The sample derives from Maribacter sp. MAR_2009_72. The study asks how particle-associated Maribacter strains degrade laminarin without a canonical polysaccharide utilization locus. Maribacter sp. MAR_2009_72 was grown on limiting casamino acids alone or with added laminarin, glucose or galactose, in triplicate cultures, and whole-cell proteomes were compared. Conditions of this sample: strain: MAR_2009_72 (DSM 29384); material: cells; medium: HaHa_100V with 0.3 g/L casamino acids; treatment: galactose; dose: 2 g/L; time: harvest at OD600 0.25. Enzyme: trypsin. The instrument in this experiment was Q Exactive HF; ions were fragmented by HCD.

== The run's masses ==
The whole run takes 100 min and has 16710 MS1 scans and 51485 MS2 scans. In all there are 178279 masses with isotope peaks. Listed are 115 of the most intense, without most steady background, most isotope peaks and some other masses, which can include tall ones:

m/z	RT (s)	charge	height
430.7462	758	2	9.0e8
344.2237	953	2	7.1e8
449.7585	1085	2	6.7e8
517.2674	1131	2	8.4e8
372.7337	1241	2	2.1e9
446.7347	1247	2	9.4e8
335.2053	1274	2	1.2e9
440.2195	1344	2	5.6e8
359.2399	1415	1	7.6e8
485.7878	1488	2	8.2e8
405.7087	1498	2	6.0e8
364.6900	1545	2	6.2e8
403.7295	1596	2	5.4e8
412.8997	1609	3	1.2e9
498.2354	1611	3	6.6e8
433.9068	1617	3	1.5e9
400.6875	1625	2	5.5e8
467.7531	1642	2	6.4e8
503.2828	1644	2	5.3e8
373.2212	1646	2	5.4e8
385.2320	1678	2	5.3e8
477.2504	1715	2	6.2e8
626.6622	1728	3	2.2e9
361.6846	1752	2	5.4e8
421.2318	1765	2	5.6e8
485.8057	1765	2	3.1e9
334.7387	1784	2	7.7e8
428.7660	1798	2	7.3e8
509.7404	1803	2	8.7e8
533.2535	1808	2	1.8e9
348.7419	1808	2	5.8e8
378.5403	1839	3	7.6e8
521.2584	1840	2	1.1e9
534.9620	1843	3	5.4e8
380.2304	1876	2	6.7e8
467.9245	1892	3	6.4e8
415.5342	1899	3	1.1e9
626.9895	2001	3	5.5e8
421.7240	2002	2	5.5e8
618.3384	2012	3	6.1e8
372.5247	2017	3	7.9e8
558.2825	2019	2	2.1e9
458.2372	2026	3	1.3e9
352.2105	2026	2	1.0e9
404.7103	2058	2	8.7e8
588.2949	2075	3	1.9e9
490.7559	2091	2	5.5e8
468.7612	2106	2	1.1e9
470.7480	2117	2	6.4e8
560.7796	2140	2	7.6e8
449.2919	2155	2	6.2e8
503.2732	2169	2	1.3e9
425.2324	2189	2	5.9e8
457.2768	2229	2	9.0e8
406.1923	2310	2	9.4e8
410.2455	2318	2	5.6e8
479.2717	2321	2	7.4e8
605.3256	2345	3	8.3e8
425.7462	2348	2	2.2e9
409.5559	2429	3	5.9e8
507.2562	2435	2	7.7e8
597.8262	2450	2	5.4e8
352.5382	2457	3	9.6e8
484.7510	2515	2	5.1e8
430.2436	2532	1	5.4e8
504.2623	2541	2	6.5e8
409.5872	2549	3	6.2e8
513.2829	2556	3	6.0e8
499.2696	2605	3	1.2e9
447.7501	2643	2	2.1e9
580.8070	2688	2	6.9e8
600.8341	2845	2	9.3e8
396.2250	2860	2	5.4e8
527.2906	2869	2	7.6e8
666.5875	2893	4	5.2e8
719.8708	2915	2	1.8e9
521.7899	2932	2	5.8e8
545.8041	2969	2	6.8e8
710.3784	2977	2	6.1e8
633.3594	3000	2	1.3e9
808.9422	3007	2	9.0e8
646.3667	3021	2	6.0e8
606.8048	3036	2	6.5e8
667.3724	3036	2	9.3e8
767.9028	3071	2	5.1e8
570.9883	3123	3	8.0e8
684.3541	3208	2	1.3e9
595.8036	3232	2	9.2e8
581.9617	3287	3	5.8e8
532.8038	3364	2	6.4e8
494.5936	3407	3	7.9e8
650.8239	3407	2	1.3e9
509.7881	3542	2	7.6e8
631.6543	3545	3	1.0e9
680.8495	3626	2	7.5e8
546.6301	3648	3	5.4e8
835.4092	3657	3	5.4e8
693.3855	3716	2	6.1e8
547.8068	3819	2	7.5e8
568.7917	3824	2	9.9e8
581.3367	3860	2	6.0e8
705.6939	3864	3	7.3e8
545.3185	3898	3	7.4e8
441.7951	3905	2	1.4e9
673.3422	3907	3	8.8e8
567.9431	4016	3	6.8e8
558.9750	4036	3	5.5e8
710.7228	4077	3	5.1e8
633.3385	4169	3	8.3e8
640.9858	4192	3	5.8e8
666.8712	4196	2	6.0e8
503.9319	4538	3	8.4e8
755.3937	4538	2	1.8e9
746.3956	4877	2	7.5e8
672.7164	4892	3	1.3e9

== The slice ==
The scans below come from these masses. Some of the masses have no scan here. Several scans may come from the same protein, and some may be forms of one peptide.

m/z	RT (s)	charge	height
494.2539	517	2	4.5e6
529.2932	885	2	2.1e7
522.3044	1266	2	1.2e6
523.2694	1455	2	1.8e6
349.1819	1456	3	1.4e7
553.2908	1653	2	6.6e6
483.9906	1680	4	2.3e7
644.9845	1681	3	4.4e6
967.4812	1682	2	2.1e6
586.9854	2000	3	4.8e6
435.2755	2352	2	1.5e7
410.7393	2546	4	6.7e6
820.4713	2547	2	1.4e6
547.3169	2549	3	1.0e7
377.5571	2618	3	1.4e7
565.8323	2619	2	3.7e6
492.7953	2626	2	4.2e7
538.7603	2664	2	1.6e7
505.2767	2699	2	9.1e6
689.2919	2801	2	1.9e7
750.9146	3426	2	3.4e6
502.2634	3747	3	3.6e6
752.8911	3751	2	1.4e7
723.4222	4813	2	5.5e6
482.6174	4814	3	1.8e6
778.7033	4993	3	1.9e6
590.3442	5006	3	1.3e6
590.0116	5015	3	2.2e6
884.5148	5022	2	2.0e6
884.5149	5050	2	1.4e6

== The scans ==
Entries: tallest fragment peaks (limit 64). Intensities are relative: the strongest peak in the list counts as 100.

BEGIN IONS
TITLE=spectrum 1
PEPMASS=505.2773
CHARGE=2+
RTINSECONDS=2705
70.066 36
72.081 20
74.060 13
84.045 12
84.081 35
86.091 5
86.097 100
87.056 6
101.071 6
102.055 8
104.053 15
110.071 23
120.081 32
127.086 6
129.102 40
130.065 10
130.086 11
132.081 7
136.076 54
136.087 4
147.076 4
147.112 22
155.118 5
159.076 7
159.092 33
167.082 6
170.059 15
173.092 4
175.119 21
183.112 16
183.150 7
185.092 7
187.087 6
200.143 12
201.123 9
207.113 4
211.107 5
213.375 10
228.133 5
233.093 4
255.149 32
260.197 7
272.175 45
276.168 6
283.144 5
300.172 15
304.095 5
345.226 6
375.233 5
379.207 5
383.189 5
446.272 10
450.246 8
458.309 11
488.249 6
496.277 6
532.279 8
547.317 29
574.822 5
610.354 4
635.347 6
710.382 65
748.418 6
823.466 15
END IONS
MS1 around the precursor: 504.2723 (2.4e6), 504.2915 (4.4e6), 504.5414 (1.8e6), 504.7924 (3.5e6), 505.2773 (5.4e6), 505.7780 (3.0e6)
Identified fragments: y1 +R at 175.12, y2 +T at 276.17, y3 +V at 375.23, y4 +A at 446.27, y5 +T at 547.32, y6 +Y at 710.38, y7 +L at 823.47, b2 +WL at 300.17, a2 at 272.18, precursor-H2O++ at 496.28, int TA at 173.09, int VT-H2O at 183.11, int VT at 201.12, Imm-V at 72.08, Imm-T at 74.06, Imm-L/I at 86.10, Imm-Y at 136.08, Imm-W at 159.09
Leading candidate: WLYTAVTR
Probability correct: 99%
Other possibilities: none close

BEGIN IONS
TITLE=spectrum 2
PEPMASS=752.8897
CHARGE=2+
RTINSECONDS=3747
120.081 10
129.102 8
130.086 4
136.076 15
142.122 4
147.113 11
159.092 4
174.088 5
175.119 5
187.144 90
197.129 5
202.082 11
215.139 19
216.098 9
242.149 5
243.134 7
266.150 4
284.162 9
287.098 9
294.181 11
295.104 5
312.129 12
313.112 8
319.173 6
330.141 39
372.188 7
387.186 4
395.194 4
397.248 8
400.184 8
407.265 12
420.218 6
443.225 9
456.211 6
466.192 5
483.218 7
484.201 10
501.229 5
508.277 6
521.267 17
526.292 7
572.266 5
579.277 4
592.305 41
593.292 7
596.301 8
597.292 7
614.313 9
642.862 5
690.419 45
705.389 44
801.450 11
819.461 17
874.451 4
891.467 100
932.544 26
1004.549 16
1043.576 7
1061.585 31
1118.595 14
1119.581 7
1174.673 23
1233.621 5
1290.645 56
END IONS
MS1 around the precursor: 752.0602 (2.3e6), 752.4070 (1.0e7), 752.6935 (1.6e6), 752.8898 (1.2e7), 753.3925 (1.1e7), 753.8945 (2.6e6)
Identified fragments: y1 +R at 175.12, y3 +SG at 319.17, y4 +T at 420.22, y5 +T at 521.27, y6 +A at 592.31, y7 +L at 705.39, y8 +W at 891.47, y9 +I at 1004.55, y10 +N at 1118.60, y11 +D at 1233.62, y12 +G at 1290.65, b2 +TI at 215.14, b4 +GD at 387.19, b5 +N at 501.23, b6 +I at 614.31, b2-H2O at 197.13, b5-H2O at 483.22, b5-NH3 at 484.20, b6-H2O at 596.30, b6-NH3 at 597.29, a2 at 187.14, int GDN at 287.10, int IGDN at 400.18, Imm-W at 159.09
Leading candidate: TIGDNIWLATTSGR
Probability correct: 99%
Other possibilities: none close

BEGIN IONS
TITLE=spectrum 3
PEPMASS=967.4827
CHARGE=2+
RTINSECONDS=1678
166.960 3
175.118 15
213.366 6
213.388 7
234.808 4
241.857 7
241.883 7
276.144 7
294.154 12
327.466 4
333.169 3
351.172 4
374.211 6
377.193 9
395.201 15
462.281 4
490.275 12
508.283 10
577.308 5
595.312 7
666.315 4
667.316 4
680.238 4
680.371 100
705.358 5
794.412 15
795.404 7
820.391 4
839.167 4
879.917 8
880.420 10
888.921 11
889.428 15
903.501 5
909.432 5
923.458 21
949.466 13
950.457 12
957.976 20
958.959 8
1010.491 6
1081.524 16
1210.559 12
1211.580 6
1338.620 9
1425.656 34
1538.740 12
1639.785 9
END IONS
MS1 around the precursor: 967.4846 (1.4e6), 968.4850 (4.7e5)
Identified fragments: y1 +R at 175.12, y3 +QA at 374.21, y5 +YE at 666.32, y6 +K at 794.41, y7 +D at 909.43, y8 +T at 1010.49, y9 +A at 1081.52, y10 +E at 1210.56, y11 +Q at 1338.62, y12 +S at 1425.66, y13 +L at 1538.74, y14 +T at 1639.79, y14++ at 820.39, y15++ +H at 888.92, b3 +GVH at 294.15, b4 +T at 395.20, b5 +L at 508.28, b6 +S at 595.31, b9 +QEA at 923.46, b16++ at 879.92, y15-NH3++ at 880.42, b3-H2O at 276.14, b4-H2O at 377.19, b5-H2O at 490.28, b6-H2O at 577.31, b7-H2O at 705.36, precursor-H2O++ at 957.98, y5 M+1 at 667.32, y15++ M+1 at 889.43
Leading candidate: GVHTLSQEATDKYEQAR at M+1
Probability correct: 99%
Other possibilities: none close

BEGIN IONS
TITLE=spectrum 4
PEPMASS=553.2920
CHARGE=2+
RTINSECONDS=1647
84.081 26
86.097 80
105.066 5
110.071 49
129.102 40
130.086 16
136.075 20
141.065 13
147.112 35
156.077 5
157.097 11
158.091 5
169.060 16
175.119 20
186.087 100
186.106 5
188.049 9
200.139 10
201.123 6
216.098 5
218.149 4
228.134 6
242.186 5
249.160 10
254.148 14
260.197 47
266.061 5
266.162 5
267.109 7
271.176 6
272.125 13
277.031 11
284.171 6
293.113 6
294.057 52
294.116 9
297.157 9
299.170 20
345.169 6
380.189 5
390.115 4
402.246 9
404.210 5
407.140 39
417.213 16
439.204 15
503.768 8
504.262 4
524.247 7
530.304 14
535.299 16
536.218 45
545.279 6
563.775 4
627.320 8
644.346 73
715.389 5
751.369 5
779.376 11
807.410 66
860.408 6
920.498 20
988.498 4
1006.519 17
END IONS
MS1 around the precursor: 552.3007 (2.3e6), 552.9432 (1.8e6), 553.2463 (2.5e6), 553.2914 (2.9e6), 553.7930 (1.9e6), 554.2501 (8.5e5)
Identified fragments: y1 +R at 175.12, y3 +NI at 402.25, y4 +Q at 530.30, y5 +N at 644.35, y6 +Y at 807.41, y6++ at 404.21, y7 +L at 920.50, b2 +AN at 186.09, b3 +L at 299.17, y5-NH3 at 627.32, b2-NH3 at 169.06, a2 at 158.09, a3 at 271.18, int NL-CO at 200.14, int NL at 228.13, Imm-L/I at 86.10, Imm-Y at 136.08
Leading candidate: ANLYNQNIR
Probability correct: 99%
Other possibilities: none close

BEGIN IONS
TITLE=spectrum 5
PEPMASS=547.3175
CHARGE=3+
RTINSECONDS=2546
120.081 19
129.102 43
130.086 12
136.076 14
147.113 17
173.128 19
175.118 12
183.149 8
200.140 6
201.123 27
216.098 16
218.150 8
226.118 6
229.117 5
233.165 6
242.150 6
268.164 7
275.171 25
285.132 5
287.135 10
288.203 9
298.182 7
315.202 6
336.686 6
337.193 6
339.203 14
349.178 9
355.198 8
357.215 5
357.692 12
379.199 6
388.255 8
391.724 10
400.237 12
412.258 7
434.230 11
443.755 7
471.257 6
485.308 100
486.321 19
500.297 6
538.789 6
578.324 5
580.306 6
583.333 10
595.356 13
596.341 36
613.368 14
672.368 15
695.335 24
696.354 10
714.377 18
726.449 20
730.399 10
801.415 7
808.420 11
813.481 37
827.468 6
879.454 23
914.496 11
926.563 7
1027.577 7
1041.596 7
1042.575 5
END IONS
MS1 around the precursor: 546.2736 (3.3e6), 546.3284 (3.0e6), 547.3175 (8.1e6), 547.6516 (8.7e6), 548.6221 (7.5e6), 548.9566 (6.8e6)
Identified fragments: y1 +K at 147.11, y2 +A at 218.15, y3 +G at 275.17, y4 +L at 388.26, y5 +P at 485.31, y6 +Q at 613.37, y7 +L at 726.45, y8 +S at 813.48, y9 +I at 926.56, y10 +D at 1041.60, b6 at 714.38, b6++ at 357.69, b7 +I at 827.47, b8 +S at 914.50, b9 +L at 1027.58, b10++ +Q at 578.32, y1-H2O at 129.10, y1-NH3 at 130.09, y2-H2O at 200.14, y2-NH3 at 201.12, y6-NH3 at 596.34, b2-H2O at 226.12, b6-NH3++ at 349.18, int LD at 229.12, int LQ at 242.15, int PLG at 268.16, int LQP at 339.20, int KLD at 357.22, int DNKL at 471.26
Leading candidate: KDNKLDISLQPLGAK
Probability correct: 99%
Other possibilities: none close

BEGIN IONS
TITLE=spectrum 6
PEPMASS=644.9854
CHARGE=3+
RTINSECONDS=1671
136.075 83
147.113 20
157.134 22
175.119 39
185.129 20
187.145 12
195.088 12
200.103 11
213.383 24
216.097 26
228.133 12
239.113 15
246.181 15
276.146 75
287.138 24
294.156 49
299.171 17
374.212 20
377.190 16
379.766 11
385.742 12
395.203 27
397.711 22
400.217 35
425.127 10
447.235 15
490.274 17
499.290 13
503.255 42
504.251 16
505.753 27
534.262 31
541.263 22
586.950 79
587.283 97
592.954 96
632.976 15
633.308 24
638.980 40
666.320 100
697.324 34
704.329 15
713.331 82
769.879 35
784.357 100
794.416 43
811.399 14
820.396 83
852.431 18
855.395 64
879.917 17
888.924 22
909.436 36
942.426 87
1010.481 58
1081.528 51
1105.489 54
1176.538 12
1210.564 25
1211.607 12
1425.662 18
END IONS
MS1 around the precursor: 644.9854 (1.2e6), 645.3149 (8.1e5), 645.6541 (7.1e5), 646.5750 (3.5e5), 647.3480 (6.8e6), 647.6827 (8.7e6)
Identified fragments: y1 +R at 175.12, y3 +QA at 374.21, y4 +E at 503.26, y5 +Y at 666.32, y6 +K at 794.42, y6++ at 397.71, y7 +D at 909.44, y8 +T at 1010.48, y8++ at 505.75, y9 +A at 1081.53, y9++ at 541.26, y10 +E at 1210.56, y12 +SQ at 1425.66, y12++ at 713.33, y13++ +L at 769.88, y14++ +T at 820.40, y15++ +H at 888.92, y15+++ at 592.95, b3 +GVH at 294.16, b4 +T at 395.20, b8 at 852.43, b16++ at 879.92, y12-H2O++ at 704.33, y14-H2O++ at 811.40, b3-H2O at 276.15, b4-H2O at 377.19, b5-H2O at 490.27, b10-NH3++ at 504.25, precursor-H2O+++ at 638.98, int QA at 200.10, int SQ at 216.10, int HT at 239.11, Imm-Y at 136.08
Leading candidate: GVHTLSQEATDKYEQAR
Probability correct: 99%
Other possibilities: none close
Probable second peptide in the scan: LAYSASYSNSAR, 2+, precursor 645.31. Ions: b2 at 185.13, y5 at 534.26, y6 at 697.32, y7 at 784.36, y8 at 855.40, y9 at 942.43, y10 at 1105.49

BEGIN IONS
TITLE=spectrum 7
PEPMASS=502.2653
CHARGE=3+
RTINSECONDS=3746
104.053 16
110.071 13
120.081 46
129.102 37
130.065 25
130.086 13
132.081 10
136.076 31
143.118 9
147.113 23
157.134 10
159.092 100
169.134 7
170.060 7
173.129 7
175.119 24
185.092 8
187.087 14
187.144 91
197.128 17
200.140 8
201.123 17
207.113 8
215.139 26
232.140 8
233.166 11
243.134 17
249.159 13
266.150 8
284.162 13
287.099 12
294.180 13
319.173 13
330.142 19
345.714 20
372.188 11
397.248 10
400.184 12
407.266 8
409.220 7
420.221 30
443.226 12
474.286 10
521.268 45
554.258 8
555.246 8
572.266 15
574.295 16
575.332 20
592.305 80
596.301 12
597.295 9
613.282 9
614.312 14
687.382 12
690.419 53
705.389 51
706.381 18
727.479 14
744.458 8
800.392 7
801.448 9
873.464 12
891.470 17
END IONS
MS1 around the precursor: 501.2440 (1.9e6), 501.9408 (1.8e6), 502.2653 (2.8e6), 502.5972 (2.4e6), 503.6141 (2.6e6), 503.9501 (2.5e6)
The same neutral mass as scan 2, at another charge and at about the same time. Shared peaks include scan 2's b6, y1, y3, y4, y5, y6, y7 and y8.
Identified fragments: y1 +R at 175.12, y2 +G at 232.14, y3 +S at 319.17, y4 +T at 420.22, y5 +T at 521.27, y6 +A at 592.31, y7 +L at 705.39, y8 +W at 891.47, b2 +TI at 215.14, b6 at 614.31, b7 +W at 800.39, y6-H2O at 574.30, y7-H2O at 687.38, y8-H2O at 873.46, b2-H2O at 197.13, b6-H2O at 596.30, b6-NH3 at 597.30, a2 at 187.14, int GDN at 287.10, int IGDN at 400.18, Imm-W at 159.09
Leading candidate: TIGDNIWLATTSGR
Probability correct: 99%
Other possibilities: none close

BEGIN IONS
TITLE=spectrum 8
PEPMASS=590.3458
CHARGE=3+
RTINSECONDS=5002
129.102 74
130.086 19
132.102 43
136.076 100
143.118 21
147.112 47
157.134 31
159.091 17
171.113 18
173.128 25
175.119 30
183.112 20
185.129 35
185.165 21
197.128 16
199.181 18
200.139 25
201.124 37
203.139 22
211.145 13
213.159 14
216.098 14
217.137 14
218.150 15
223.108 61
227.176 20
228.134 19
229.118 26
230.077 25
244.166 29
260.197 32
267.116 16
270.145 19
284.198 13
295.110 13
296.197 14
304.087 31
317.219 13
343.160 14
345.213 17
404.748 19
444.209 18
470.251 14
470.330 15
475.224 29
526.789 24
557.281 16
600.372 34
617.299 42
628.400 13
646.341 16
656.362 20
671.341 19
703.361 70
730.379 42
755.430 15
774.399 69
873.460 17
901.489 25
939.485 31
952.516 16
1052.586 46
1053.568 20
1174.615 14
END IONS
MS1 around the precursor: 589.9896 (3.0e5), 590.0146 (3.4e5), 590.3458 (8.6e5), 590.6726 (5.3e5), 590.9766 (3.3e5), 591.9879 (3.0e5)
Identified fragments: y1 +K at 147.11, y2 +P at 244.17, y3 +T at 345.21, y6 +AAL at 600.37, b3 +SGA at 216.10, b5 +ID at 444.21, b7 +IV at 656.36, b8 +V at 755.43, y1-H2O at 129.10, y1-NH3 at 130.09
Leading candidate: SGAIDIVVIDSVAALTPK
Probability correct: 85%
Other possibilities: none close

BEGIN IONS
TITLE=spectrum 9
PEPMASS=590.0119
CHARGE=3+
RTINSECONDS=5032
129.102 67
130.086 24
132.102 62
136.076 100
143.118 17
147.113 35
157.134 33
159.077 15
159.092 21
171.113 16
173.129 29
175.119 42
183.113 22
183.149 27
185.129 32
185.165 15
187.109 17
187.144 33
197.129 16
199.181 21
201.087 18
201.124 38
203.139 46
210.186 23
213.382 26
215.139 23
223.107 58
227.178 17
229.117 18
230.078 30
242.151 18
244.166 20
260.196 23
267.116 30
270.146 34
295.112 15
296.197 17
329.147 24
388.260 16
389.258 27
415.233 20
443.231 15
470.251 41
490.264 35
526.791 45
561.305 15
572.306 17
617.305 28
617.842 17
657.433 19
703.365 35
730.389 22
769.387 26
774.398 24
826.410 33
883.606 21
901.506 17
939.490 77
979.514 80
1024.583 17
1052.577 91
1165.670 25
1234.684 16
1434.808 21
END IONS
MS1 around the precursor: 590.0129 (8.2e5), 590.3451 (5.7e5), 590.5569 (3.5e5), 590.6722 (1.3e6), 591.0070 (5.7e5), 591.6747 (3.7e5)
Identified fragments: y1 +L at 132.10, y2 +A at 203.14, b2 +ID at 229.12, b7 at 826.41, b8 +L at 939.49, b8++ at 470.25, b9 +I at 1052.58, b9++ at 526.79, b10 +L at 1165.67, y2-H2O at 185.13, b11-H2O at 1234.68, b11-H2O++ at 617.84, b13-H2O at 1434.81, a2 at 201.12, a9 at 1024.58
Leading candidate: IDTRPDQLILSLSLAL
Probability correct: 90%
Other possibilities: none close

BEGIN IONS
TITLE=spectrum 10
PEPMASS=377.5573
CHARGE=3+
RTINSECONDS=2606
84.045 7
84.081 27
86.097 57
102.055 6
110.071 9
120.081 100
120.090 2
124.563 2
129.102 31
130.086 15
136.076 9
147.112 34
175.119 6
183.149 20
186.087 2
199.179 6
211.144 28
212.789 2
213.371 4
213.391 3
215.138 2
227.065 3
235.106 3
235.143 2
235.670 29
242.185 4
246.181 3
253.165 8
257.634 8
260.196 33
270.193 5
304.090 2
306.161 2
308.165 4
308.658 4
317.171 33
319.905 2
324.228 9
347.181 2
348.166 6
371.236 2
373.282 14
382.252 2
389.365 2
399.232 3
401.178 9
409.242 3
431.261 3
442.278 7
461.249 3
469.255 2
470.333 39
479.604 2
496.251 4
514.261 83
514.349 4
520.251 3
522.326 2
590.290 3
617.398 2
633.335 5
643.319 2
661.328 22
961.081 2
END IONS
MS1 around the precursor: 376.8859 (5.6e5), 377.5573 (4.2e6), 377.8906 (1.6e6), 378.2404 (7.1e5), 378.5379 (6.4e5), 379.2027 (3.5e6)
Identified fragments: y1 +K at 147.11, y2 +L at 260.20, y3 +I at 373.28, y4 +P at 470.33, y4++ at 235.67, y5 +F at 617.40, b2 +IR at 270.19, b3 +E at 399.23, b4 +D at 514.26, b4++ at 257.63, b5 +F at 661.33, y1-H2O at 129.10, y1-NH3 at 130.09, y2-H2O at 242.19, b2-NH3 at 253.17, b4-H2O at 496.25, b5-H2O at 643.32, a3 at 371.24, a5 at 633.34, int PI-CO at 183.15, int PI at 211.14, int PIL at 324.23, int RED at 401.18, Imm-E-H2O at 84.05, Imm-K-NH3 at 84.08, Imm-L/I at 86.10, Imm-E at 102.06, Imm-F at 120.08
Leading candidate: IREDFPILK
Probability correct: 99%
Other possibilities: none close

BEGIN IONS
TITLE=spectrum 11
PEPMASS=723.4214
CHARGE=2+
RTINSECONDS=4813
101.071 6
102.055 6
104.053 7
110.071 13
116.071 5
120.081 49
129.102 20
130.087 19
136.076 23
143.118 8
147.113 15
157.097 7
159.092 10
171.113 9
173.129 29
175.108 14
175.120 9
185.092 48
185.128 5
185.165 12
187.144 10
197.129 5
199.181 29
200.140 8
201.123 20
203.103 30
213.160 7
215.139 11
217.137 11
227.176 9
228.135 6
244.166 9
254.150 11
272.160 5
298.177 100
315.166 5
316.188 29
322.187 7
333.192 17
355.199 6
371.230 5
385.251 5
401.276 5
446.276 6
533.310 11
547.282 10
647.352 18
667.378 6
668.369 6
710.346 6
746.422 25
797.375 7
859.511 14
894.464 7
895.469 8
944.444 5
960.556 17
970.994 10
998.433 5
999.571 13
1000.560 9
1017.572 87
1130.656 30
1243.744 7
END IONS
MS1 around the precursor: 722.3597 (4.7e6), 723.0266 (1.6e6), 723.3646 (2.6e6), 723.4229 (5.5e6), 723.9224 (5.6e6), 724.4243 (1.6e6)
Identified fragments: y1 +K at 147.11, y2 +W at 333.19, y3 +L at 446.28, y4 +S at 533.31, y5 +N at 647.35, y6 +V at 746.42, y7 +L at 859.51, y8 +T at 960.56, y9 +G at 1017.57, y10 +I at 1130.66, y11 +L at 1243.74, b2 +TT at 203.10, b3 +L at 316.19, b10 at 1000.56, y1-H2O at 129.10, y1-NH3 at 130.09, y9-H2O at 999.57, b2-H2O at 185.09, b3-H2O at 298.18, a2 at 175.11, int IG-CO at 143.12, int IG at 171.11, int SL-CO at 173.13, int LV-CO at 185.17, int TL-CO at 187.14, int TL-H2O at 197.13, int LI-CO at 199.18, int SL at 201.12, int LV at 213.16, int TL at 215.14, int LI at 227.18, int IGT-H2O at 254.15, int IGT at 272.16, int NSL at 315.17, int GTLV at 371.23, Imm-W at 159.09
Leading candidate: TTLIGTLVNSLWK
Probability correct: 99%
Other possibilities: none close

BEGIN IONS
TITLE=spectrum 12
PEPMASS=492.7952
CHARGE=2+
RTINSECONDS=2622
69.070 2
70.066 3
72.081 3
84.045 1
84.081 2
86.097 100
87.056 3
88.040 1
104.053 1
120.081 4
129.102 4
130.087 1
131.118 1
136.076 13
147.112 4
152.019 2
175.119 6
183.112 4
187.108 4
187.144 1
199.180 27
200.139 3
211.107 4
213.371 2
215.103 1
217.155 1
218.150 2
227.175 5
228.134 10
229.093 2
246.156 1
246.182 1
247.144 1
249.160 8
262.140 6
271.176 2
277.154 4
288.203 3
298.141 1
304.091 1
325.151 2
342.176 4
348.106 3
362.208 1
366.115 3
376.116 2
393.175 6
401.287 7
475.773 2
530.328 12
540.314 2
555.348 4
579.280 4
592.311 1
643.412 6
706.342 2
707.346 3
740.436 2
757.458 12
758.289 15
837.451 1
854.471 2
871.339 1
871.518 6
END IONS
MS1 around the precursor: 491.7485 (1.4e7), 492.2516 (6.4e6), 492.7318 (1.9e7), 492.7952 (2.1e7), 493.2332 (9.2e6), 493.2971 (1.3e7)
Identified fragments: y1 +R at 175.12, y2 +L at 288.20, y3 +I at 401.29, y4 +E at 530.33, y5 +L at 643.41, y6 +N at 757.46, b2 +IN at 228.13, b3 +N at 342.18, y2-NH3 at 271.18, y6-NH3 at 740.44, y7-NH3 at 854.47, b2-NH3 at 211.11, b3-NH3 at 325.15, a2 at 200.14, int IL-CO at 199.18, int IL at 227.18, int NN at 229.09, Imm-E-H2O at 84.05, Imm-L/I at 86.10, Imm-N at 87.06
Leading candidate: INNLEILR
Probability correct: 99%
Other possibilities: none close

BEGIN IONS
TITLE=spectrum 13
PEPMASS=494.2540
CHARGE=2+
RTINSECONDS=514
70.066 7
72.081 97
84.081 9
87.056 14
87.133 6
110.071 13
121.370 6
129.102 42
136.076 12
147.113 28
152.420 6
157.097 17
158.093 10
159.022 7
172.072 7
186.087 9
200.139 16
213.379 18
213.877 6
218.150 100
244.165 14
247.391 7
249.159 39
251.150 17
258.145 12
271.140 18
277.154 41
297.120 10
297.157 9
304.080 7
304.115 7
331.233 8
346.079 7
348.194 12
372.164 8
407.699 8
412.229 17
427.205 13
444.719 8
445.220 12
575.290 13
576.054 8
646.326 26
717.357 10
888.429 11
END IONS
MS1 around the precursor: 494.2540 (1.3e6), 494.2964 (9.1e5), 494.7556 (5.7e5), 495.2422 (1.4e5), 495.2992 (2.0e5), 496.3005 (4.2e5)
Identified fragments: y1 +K at 147.11, y3 +HQ at 412.23, y4 +Y at 575.29, y5 +A at 646.33, y8 +GNA at 888.43, y8++ at 444.72, b2 +VG at 157.10, b3 +N at 271.14, y2-NH3 at 258.15, y7-NH3++ at 407.70, a2 at 129.10, int NA-CO at 158.09, int GN at 172.07, int NA at 186.09, int AYH at 372.16, Imm-V at 72.08, Imm-K-NH3 at 84.08, Imm-N at 87.06, Imm-H at 110.07, Imm-Y at 136.08
Leading candidate: VGNAAYHQK
Probability correct: 99%
Other possibilities: none close

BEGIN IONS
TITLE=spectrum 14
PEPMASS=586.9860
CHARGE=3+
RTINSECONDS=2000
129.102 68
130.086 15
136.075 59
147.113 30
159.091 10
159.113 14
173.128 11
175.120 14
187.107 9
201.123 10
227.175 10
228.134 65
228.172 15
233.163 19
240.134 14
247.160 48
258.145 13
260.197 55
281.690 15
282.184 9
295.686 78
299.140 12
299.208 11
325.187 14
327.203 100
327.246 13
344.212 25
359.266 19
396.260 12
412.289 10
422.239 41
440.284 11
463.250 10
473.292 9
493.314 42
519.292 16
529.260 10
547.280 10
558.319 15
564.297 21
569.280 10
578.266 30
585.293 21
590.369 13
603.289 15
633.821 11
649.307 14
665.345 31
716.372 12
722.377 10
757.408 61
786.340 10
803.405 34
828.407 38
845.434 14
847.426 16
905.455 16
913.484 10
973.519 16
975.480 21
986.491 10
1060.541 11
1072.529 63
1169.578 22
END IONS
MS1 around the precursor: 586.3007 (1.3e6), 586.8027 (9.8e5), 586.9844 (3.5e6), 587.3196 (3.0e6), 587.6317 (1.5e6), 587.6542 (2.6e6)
Identified fragments: y1 +K at 147.11, y4 +SQT at 463.25, y5 +T at 564.30, y6 +T at 665.35, y7 +Y at 828.41, y8 +F at 975.48, y9 +P at 1072.53, y10 +P at 1169.58, y10++ at 585.29, y11++ +P at 633.82, b2 +VK at 228.17, b3 +A at 299.21, b4 +P at 396.26, b5 +P at 493.31, b5++ at 247.16, b6 +P at 590.37, b6++ at 295.69, b7++ +P at 344.21, y1-H2O at 129.10, y1-NH3 at 130.09, b3-NH3 at 282.18, Imm-Y at 136.08
Leading candidate: VKAPPPPPFYTTSQTK
Probability correct: 99%
Other possibilities: none close

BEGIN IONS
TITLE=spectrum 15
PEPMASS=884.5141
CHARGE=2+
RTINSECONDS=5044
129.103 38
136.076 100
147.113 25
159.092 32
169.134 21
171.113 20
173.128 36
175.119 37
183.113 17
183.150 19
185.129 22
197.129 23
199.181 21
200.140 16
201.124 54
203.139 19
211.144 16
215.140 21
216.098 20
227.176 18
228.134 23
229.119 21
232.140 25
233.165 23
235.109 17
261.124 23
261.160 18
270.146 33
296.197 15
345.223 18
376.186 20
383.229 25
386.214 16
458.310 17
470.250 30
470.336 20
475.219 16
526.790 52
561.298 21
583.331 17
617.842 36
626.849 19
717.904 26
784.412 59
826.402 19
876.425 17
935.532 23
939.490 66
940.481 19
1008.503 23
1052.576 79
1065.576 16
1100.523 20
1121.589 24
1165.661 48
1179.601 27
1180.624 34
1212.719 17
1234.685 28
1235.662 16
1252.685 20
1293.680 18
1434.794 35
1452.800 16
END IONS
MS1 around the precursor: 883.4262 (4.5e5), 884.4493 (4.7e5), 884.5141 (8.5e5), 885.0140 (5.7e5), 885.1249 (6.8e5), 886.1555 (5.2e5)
Same neutral mass as scan 9, in a different charge state and at about the same time. Recurring here: that scan's b2, b7, b8, b8++, b9, b9++, b10 and y2.
Identified fragments: y2 +AL at 203.14, b2 +ID at 229.12, b7 at 826.40, b8 +L at 939.49, b8++ at 470.25, b9 +I at 1052.58, b9++ at 526.79, b10 +L at 1165.66, b11 +S at 1252.69, b11++ at 626.85, b13 +LS at 1452.80, y2-H2O at 185.13, b11-H2O at 1234.69, b11-NH3 at 1235.66, b11-H2O++ at 617.84, b13-H2O at 1434.79, b13-H2O++ at 717.90, a2 at 201.12
Leading candidate: IDTRPDQLILSLSLAL
Probability correct: 99%
Other possibilities: none close

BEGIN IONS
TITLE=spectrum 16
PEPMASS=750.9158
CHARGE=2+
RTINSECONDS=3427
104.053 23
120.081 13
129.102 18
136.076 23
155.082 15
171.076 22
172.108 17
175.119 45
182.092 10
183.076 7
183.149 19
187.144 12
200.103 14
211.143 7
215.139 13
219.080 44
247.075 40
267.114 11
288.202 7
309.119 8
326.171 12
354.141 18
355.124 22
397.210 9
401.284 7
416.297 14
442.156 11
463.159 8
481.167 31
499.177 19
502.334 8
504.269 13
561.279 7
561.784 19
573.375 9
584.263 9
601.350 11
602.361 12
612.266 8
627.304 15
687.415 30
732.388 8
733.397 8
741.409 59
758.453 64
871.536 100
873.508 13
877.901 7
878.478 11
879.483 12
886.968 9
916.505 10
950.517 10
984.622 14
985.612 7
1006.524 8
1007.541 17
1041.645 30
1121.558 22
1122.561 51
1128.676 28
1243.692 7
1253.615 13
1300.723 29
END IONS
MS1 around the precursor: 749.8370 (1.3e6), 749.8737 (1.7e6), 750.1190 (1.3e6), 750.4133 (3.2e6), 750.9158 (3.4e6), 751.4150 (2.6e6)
Identified fragments: y1 +R at 175.12, y2 +L at 288.20, y3 +L at 401.28, y4 +T at 502.33, y5 +A at 573.38, y6 +N at 687.42, y7 +A at 758.45, y8 +L at 871.54, y9 +I at 984.62, y10 +G at 1041.65, y11 +S at 1128.68, y12 +D at 1243.69, y13 +G at 1300.72, b2 +QA at 200.10, b2-H2O at 182.09, b2-NH3 at 183.08, b4-H2O at 354.14, b4-NH3 at 355.12, b5-NH3 at 442.16, b6-NH3 at 499.18, b7-NH3 at 612.27, a2 at 172.11, precursor-H2O++ at 741.41, int TL-CO at 187.14, int TL at 215.14
Leading candidate: QAGDSGILANATLLR at M+1
Probability correct: 99%
Other possibilities: none close

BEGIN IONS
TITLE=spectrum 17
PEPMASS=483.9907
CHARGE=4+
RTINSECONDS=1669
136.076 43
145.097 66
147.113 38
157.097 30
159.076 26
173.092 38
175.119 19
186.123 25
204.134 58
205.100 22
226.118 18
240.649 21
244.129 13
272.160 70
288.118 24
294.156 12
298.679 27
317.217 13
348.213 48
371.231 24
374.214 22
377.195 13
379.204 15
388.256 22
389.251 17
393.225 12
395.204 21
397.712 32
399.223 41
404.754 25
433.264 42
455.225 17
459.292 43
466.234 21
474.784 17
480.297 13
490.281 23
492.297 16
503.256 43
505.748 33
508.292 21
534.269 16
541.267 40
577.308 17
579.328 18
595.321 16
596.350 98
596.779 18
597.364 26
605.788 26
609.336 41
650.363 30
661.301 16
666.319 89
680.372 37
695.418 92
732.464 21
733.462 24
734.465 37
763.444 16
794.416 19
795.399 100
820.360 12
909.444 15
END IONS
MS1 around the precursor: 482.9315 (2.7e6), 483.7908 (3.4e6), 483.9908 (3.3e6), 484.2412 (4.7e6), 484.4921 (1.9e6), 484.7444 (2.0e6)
The same neutral mass as scan 6, at another charge and at about the same time. The peaks in common include that scan's y3, y4, y5, y6, y6++, y7, y8++ and y9++.
Identified fragments: y1 +R at 175.12, y3 +QA at 374.21, y4 +E at 503.26, y5 +Y at 666.32, y6 +K at 794.42, y6++ at 397.71, y7 +D at 909.44, y7++ at 455.23, y8++ +T at 505.75, y9++ +A at 541.27, y10++ +E at 605.79, b2 +GV at 157.10, b3 +H at 294.16, b4 +T at 395.20, b5 +L at 508.29, b6 +S at 595.32, y10-H2O++ at 596.78, y11-NH3++ at 661.30, b4-H2O at 377.20, b5-H2O at 490.28, b6-H2O at 577.31, int ATD at 288.12, Imm-Y at 136.08
Leading candidate: GVHTLSQEATDKYEQAR
Probability correct: 99%
Other possibilities: none close

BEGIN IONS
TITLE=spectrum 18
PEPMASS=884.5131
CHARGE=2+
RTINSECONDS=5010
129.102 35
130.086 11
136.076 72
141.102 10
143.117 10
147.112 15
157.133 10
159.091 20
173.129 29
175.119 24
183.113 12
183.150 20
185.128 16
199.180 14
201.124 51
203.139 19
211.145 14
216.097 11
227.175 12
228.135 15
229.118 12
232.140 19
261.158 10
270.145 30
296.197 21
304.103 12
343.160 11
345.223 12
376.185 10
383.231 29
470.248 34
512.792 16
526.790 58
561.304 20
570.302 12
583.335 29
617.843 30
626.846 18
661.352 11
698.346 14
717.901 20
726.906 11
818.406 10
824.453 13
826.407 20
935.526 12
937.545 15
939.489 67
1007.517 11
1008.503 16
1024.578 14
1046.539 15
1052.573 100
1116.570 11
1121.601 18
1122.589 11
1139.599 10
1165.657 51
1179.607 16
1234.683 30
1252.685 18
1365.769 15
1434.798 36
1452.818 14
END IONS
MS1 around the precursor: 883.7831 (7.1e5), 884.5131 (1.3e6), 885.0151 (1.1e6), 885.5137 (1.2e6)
Same precursor as scan 15. Recurring here: that scan's b8++, b9, b9++, b10, b11, b11++, b13 and y2.
Identified fragments: y2 +AL at 203.14, b2 +ID at 229.12, b6 at 698.35, b7 +Q at 826.41, b8 +L at 939.49, b8++ at 470.25, b9 +I at 1052.57, b9++ at 526.79, b10 +L at 1165.66, b10++ at 583.34, b11 +S at 1252.69, b11++ at 626.85, b12 +L at 1365.77, b13 +S at 1452.82, b13++ at 726.91, y2-H2O at 185.13, b11-H2O at 1234.68, b11-H2O++ at 617.84, b13-H2O at 1434.80, b13-H2O++ at 717.90, a2 at 201.12, a9 at 1024.58, int LI-CO at 199.18, int LI at 227.18
Leading candidate: IDTRPDQLILSLSLAL
Probability correct: 99%
Other possibilities: none close

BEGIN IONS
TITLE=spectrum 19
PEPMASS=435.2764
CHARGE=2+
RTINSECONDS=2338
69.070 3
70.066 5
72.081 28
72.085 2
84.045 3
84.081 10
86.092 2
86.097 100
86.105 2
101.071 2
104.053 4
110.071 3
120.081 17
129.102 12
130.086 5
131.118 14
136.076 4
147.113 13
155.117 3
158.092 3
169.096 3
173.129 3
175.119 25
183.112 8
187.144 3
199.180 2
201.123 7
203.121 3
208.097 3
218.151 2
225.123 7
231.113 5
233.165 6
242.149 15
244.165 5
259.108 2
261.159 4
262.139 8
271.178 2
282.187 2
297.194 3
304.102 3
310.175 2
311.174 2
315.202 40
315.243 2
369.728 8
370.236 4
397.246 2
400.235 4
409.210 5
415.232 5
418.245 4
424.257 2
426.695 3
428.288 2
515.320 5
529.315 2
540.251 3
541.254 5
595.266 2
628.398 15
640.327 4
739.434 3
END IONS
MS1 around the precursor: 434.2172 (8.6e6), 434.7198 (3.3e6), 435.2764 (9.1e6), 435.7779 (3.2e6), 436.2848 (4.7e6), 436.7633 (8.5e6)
Identified fragments: y1 +K at 147.11, y2 +A at 218.15, y3 +P at 315.20, y4 +I at 428.29, y5 +S at 515.32, y6 +L at 628.40, b2 +IQ at 242.15, y1-H2O at 129.10, y1-NH3 at 130.09, y2-NH3 at 201.12, y3-H2O at 297.19, y7-NH3 at 739.43, y7-H2O++ at 369.73, b2-NH3 at 225.12, b4-H2O at 424.26, int PA at 169.10, Imm-P at 70.07, Imm-Q-NH3 at 84.05, Imm-K-NH3 at 84.08, Imm-L/I at 86.10, Imm-Q at 101.07
Leading candidate: IQLSIPAK
Probability correct: 99%
Other possibilities: none close

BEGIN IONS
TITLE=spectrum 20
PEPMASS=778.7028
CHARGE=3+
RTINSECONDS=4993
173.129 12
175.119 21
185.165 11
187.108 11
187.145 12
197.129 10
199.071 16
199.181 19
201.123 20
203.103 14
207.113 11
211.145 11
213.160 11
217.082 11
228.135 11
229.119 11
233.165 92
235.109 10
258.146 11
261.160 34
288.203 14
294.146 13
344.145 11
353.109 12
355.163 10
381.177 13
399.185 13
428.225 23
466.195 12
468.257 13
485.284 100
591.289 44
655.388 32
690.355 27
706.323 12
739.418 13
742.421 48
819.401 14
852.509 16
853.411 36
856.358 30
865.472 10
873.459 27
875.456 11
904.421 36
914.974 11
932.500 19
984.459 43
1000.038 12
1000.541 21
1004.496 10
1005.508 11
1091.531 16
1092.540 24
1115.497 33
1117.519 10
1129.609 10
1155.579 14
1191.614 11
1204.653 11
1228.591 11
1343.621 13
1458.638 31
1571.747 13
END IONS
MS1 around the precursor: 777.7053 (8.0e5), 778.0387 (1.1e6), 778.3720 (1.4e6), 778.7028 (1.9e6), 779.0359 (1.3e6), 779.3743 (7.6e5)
Identified fragments: y4 at 428.23, y5 +Y at 591.29, y6 +V at 690.36, y7 +Y at 853.41, y8 +M at 984.46, y9 +M at 1115.50, y10 +L at 1228.59, y11 +D at 1343.62, y12 +D at 1458.64, b2 +LF at 261.16, a2 at 233.17, int GSL at 258.15, int LDD at 344.15
Leading candidate: LFENGSLLDDLMMYVYSGHK at M+2
Probability correct: 65%
Other possibilities: LFEN[+0.9840]GSLLDDLMM[+15.9949]FVYSGHK at M+1 (prob. 20%)

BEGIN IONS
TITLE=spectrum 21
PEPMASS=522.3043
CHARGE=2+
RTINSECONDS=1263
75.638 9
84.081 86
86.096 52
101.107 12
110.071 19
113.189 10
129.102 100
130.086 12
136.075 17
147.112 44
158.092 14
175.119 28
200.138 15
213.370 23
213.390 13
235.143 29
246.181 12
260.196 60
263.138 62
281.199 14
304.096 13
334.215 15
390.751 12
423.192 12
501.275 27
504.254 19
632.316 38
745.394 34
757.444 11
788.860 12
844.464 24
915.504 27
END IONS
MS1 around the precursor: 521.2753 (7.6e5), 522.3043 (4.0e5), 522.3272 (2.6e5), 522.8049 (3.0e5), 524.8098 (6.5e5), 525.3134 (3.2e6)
Identified fragments: y1 +R at 175.12, y5 at 501.28, y6 +M at 632.32, y7 +L at 745.39, y8 +V at 844.46, y9 +A at 915.50, b2 +KA at 200.14, y1-NH3 at 158.09, b3-H2O at 281.20, a1 at 101.11, Imm-K-NH3 at 84.08, Imm-L/I at 86.10
Leading candidate: KAVLMAPTGR
Probability correct: 98%
Other possibilities: none close

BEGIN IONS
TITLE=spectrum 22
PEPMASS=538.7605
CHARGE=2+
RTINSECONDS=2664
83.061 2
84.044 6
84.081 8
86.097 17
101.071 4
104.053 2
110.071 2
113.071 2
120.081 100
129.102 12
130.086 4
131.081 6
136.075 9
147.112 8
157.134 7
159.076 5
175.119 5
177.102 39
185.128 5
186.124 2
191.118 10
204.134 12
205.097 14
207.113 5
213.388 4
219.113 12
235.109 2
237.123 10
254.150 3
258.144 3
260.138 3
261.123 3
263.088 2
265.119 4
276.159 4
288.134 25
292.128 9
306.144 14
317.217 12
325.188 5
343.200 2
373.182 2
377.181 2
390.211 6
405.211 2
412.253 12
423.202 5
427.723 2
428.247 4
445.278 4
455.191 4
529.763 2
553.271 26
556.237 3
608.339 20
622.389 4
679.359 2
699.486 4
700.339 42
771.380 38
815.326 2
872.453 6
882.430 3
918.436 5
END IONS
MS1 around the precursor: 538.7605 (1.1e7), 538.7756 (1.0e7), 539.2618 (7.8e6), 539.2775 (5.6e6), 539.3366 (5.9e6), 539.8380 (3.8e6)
Identified fragments: y1 +R at 175.12, y3 +NT at 390.21, y4 +Y at 553.27, y5 +F at 700.34, y6 +A at 771.38, b2 +AS at 159.08, b3 +F at 306.14, b4 +A at 377.18, y3-NH3 at 373.18, b3-H2O at 288.13, a2 at 131.08, int FA-CO at 191.12, int SF-CO at 207.11, int FA at 219.11, int SF at 235.11, Imm-F at 120.08, Imm-Y at 136.08
Leading candidate: ASFAFYNTR
Probability correct: 99%
Other possibilities: none close

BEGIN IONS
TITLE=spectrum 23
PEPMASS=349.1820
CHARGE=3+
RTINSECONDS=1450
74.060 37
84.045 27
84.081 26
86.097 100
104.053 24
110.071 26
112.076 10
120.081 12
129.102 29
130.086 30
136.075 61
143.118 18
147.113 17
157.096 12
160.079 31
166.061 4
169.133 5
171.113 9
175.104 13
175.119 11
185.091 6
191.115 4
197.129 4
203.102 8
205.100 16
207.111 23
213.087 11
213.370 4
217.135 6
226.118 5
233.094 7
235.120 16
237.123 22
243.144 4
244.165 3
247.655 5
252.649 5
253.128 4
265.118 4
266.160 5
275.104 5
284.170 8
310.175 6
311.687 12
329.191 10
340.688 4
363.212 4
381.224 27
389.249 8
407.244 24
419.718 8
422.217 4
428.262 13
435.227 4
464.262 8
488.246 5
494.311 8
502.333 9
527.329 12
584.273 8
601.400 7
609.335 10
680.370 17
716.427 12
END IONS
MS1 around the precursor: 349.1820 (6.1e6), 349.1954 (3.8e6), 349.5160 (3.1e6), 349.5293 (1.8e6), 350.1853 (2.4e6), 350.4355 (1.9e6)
Identified fragments: y1 +K at 147.11, y1++ at 74.06, y2 +H at 284.17, y3 +P at 381.22, y3++ at 191.12, y4 +L at 494.31, y4++ at 247.66, y5 +D at 609.34, y6 +A at 680.37, y6++ at 340.69, y7++ +Y at 422.22, b2 +TT at 203.10, y1-H2O at 129.10, y1-NH3 at 130.09, y2-H2O at 266.16, y3-H2O at 363.21, b2-H2O at 185.09, int PH at 235.12, int TY-CO at 237.12, int TY at 265.12, Imm-K-NH3 at 84.08, Imm-L/I at 86.10, Imm-H at 110.07, Imm-Y at 136.08
Leading candidate: TTYADLPHK
Probability correct: 99%
Other possibilities: none close

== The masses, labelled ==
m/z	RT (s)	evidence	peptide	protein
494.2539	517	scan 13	VGNAAYHQK	-
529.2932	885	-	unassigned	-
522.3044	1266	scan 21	KAVLMAPTGR	Exodeoxyribonuclease-5 (A0A1H4J2G0)
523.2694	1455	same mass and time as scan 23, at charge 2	TTYADLPHK	Cysteine desulfurase (A0ABY0UWG0)
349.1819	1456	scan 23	TTYADLPHK	Cysteine desulfurase (A0ABY0UWG0)
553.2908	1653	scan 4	ANLYNQNIR	Exodeoxyribonuclease-5 (A0A1H4J2G0)
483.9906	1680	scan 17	GVHTLSQEATDKYEQAR	Cysteine desulfurase (A0ABY0UWG0)
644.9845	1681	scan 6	GVHTLSQEATDKYEQAR	Cysteine desulfurase (A0ABY0UWG0)
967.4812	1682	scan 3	GVHTLSQEATDKYEQAR at M+1	Cysteine desulfurase (A0ABY0UWG0)
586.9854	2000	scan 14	VKAPPPPPFYTTSQTK	-
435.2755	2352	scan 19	IQLSIPAK	-
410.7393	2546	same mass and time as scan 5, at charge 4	KDNKLDISLQPLGAK	GntR family transcriptional regulator (A0A1H4QJX1)
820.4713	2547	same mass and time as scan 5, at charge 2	KDNKLDISLQPLGAK	GntR family transcriptional regulator (A0A1H4QJX1)
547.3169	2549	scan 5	KDNKLDISLQPLGAK	GntR family transcriptional regulator (A0A1H4QJX1)
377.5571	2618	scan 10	IREDFPILK	Cysteine desulfurase (A0ABY0UWG0)
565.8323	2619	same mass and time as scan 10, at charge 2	IREDFPILK	Cysteine desulfurase (A0ABY0UWG0)
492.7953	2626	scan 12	INNLEILR	GntR family transcriptional regulator (A0A1H4QJX1)
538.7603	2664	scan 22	ASFAFYNTR	Cysteine desulfurase (A0ABY0UWG0)
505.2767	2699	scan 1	WLYTAVTR	Exodeoxyribonuclease-5 (A0A1H4J2G0)
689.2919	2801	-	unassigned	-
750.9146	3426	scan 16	QAGDSGILANATLLR at M+1	Exodeoxyribonuclease-5 (A0A1H4J2G0)
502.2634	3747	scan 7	TIGDNIWLATTSGR	-
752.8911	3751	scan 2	TIGDNIWLATTSGR	-
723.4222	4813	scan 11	TTLIGTLVNSLWK	Exodeoxyribonuclease-5 (A0A1H4J2G0)
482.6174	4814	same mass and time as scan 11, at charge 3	TTLIGTLVNSLWK	Exodeoxyribonuclease-5 (A0A1H4J2G0)
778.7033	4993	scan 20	LFENGSLLDDLMMYVYSGHK at M+2 (uncertain)	-
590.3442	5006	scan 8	SGAIDIVVIDSVAALTPK	-
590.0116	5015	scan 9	IDTRPDQLILSLSLAL	-
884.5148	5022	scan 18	IDTRPDQLILSLSLAL	-
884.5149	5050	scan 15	IDTRPDQLILSLSLAL	-

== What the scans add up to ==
- Scans 1, 4, 11, 16 and 21: 5 peptides of Exodeoxyribonuclease-5 (SAMN05192540_0041, A0A1H4J2G0, Maribacter dokdonensis). These scans cover residues 56-68, 72-81, 209-223, 279-287 and 453-460 of its 477 residues.
- Scans 3, 6, 10, 17, 22 and 23: 4 peptides of Cysteine desulfurase (SAMN05192545_3279, A0ABY0UWG0, Maribacter dokdonensis). These scans cover residues 7-15, 56-72, 262-270 and 378-386 of its 404 residues.
- Scans 5 and 12: 2 peptides of GntR family transcriptional regulator (SAMN05192540_2598, A0A1H4QJX1, Maribacter dokdonensis). These scans cover residues 7-14 and 197-211 of its 278 residues.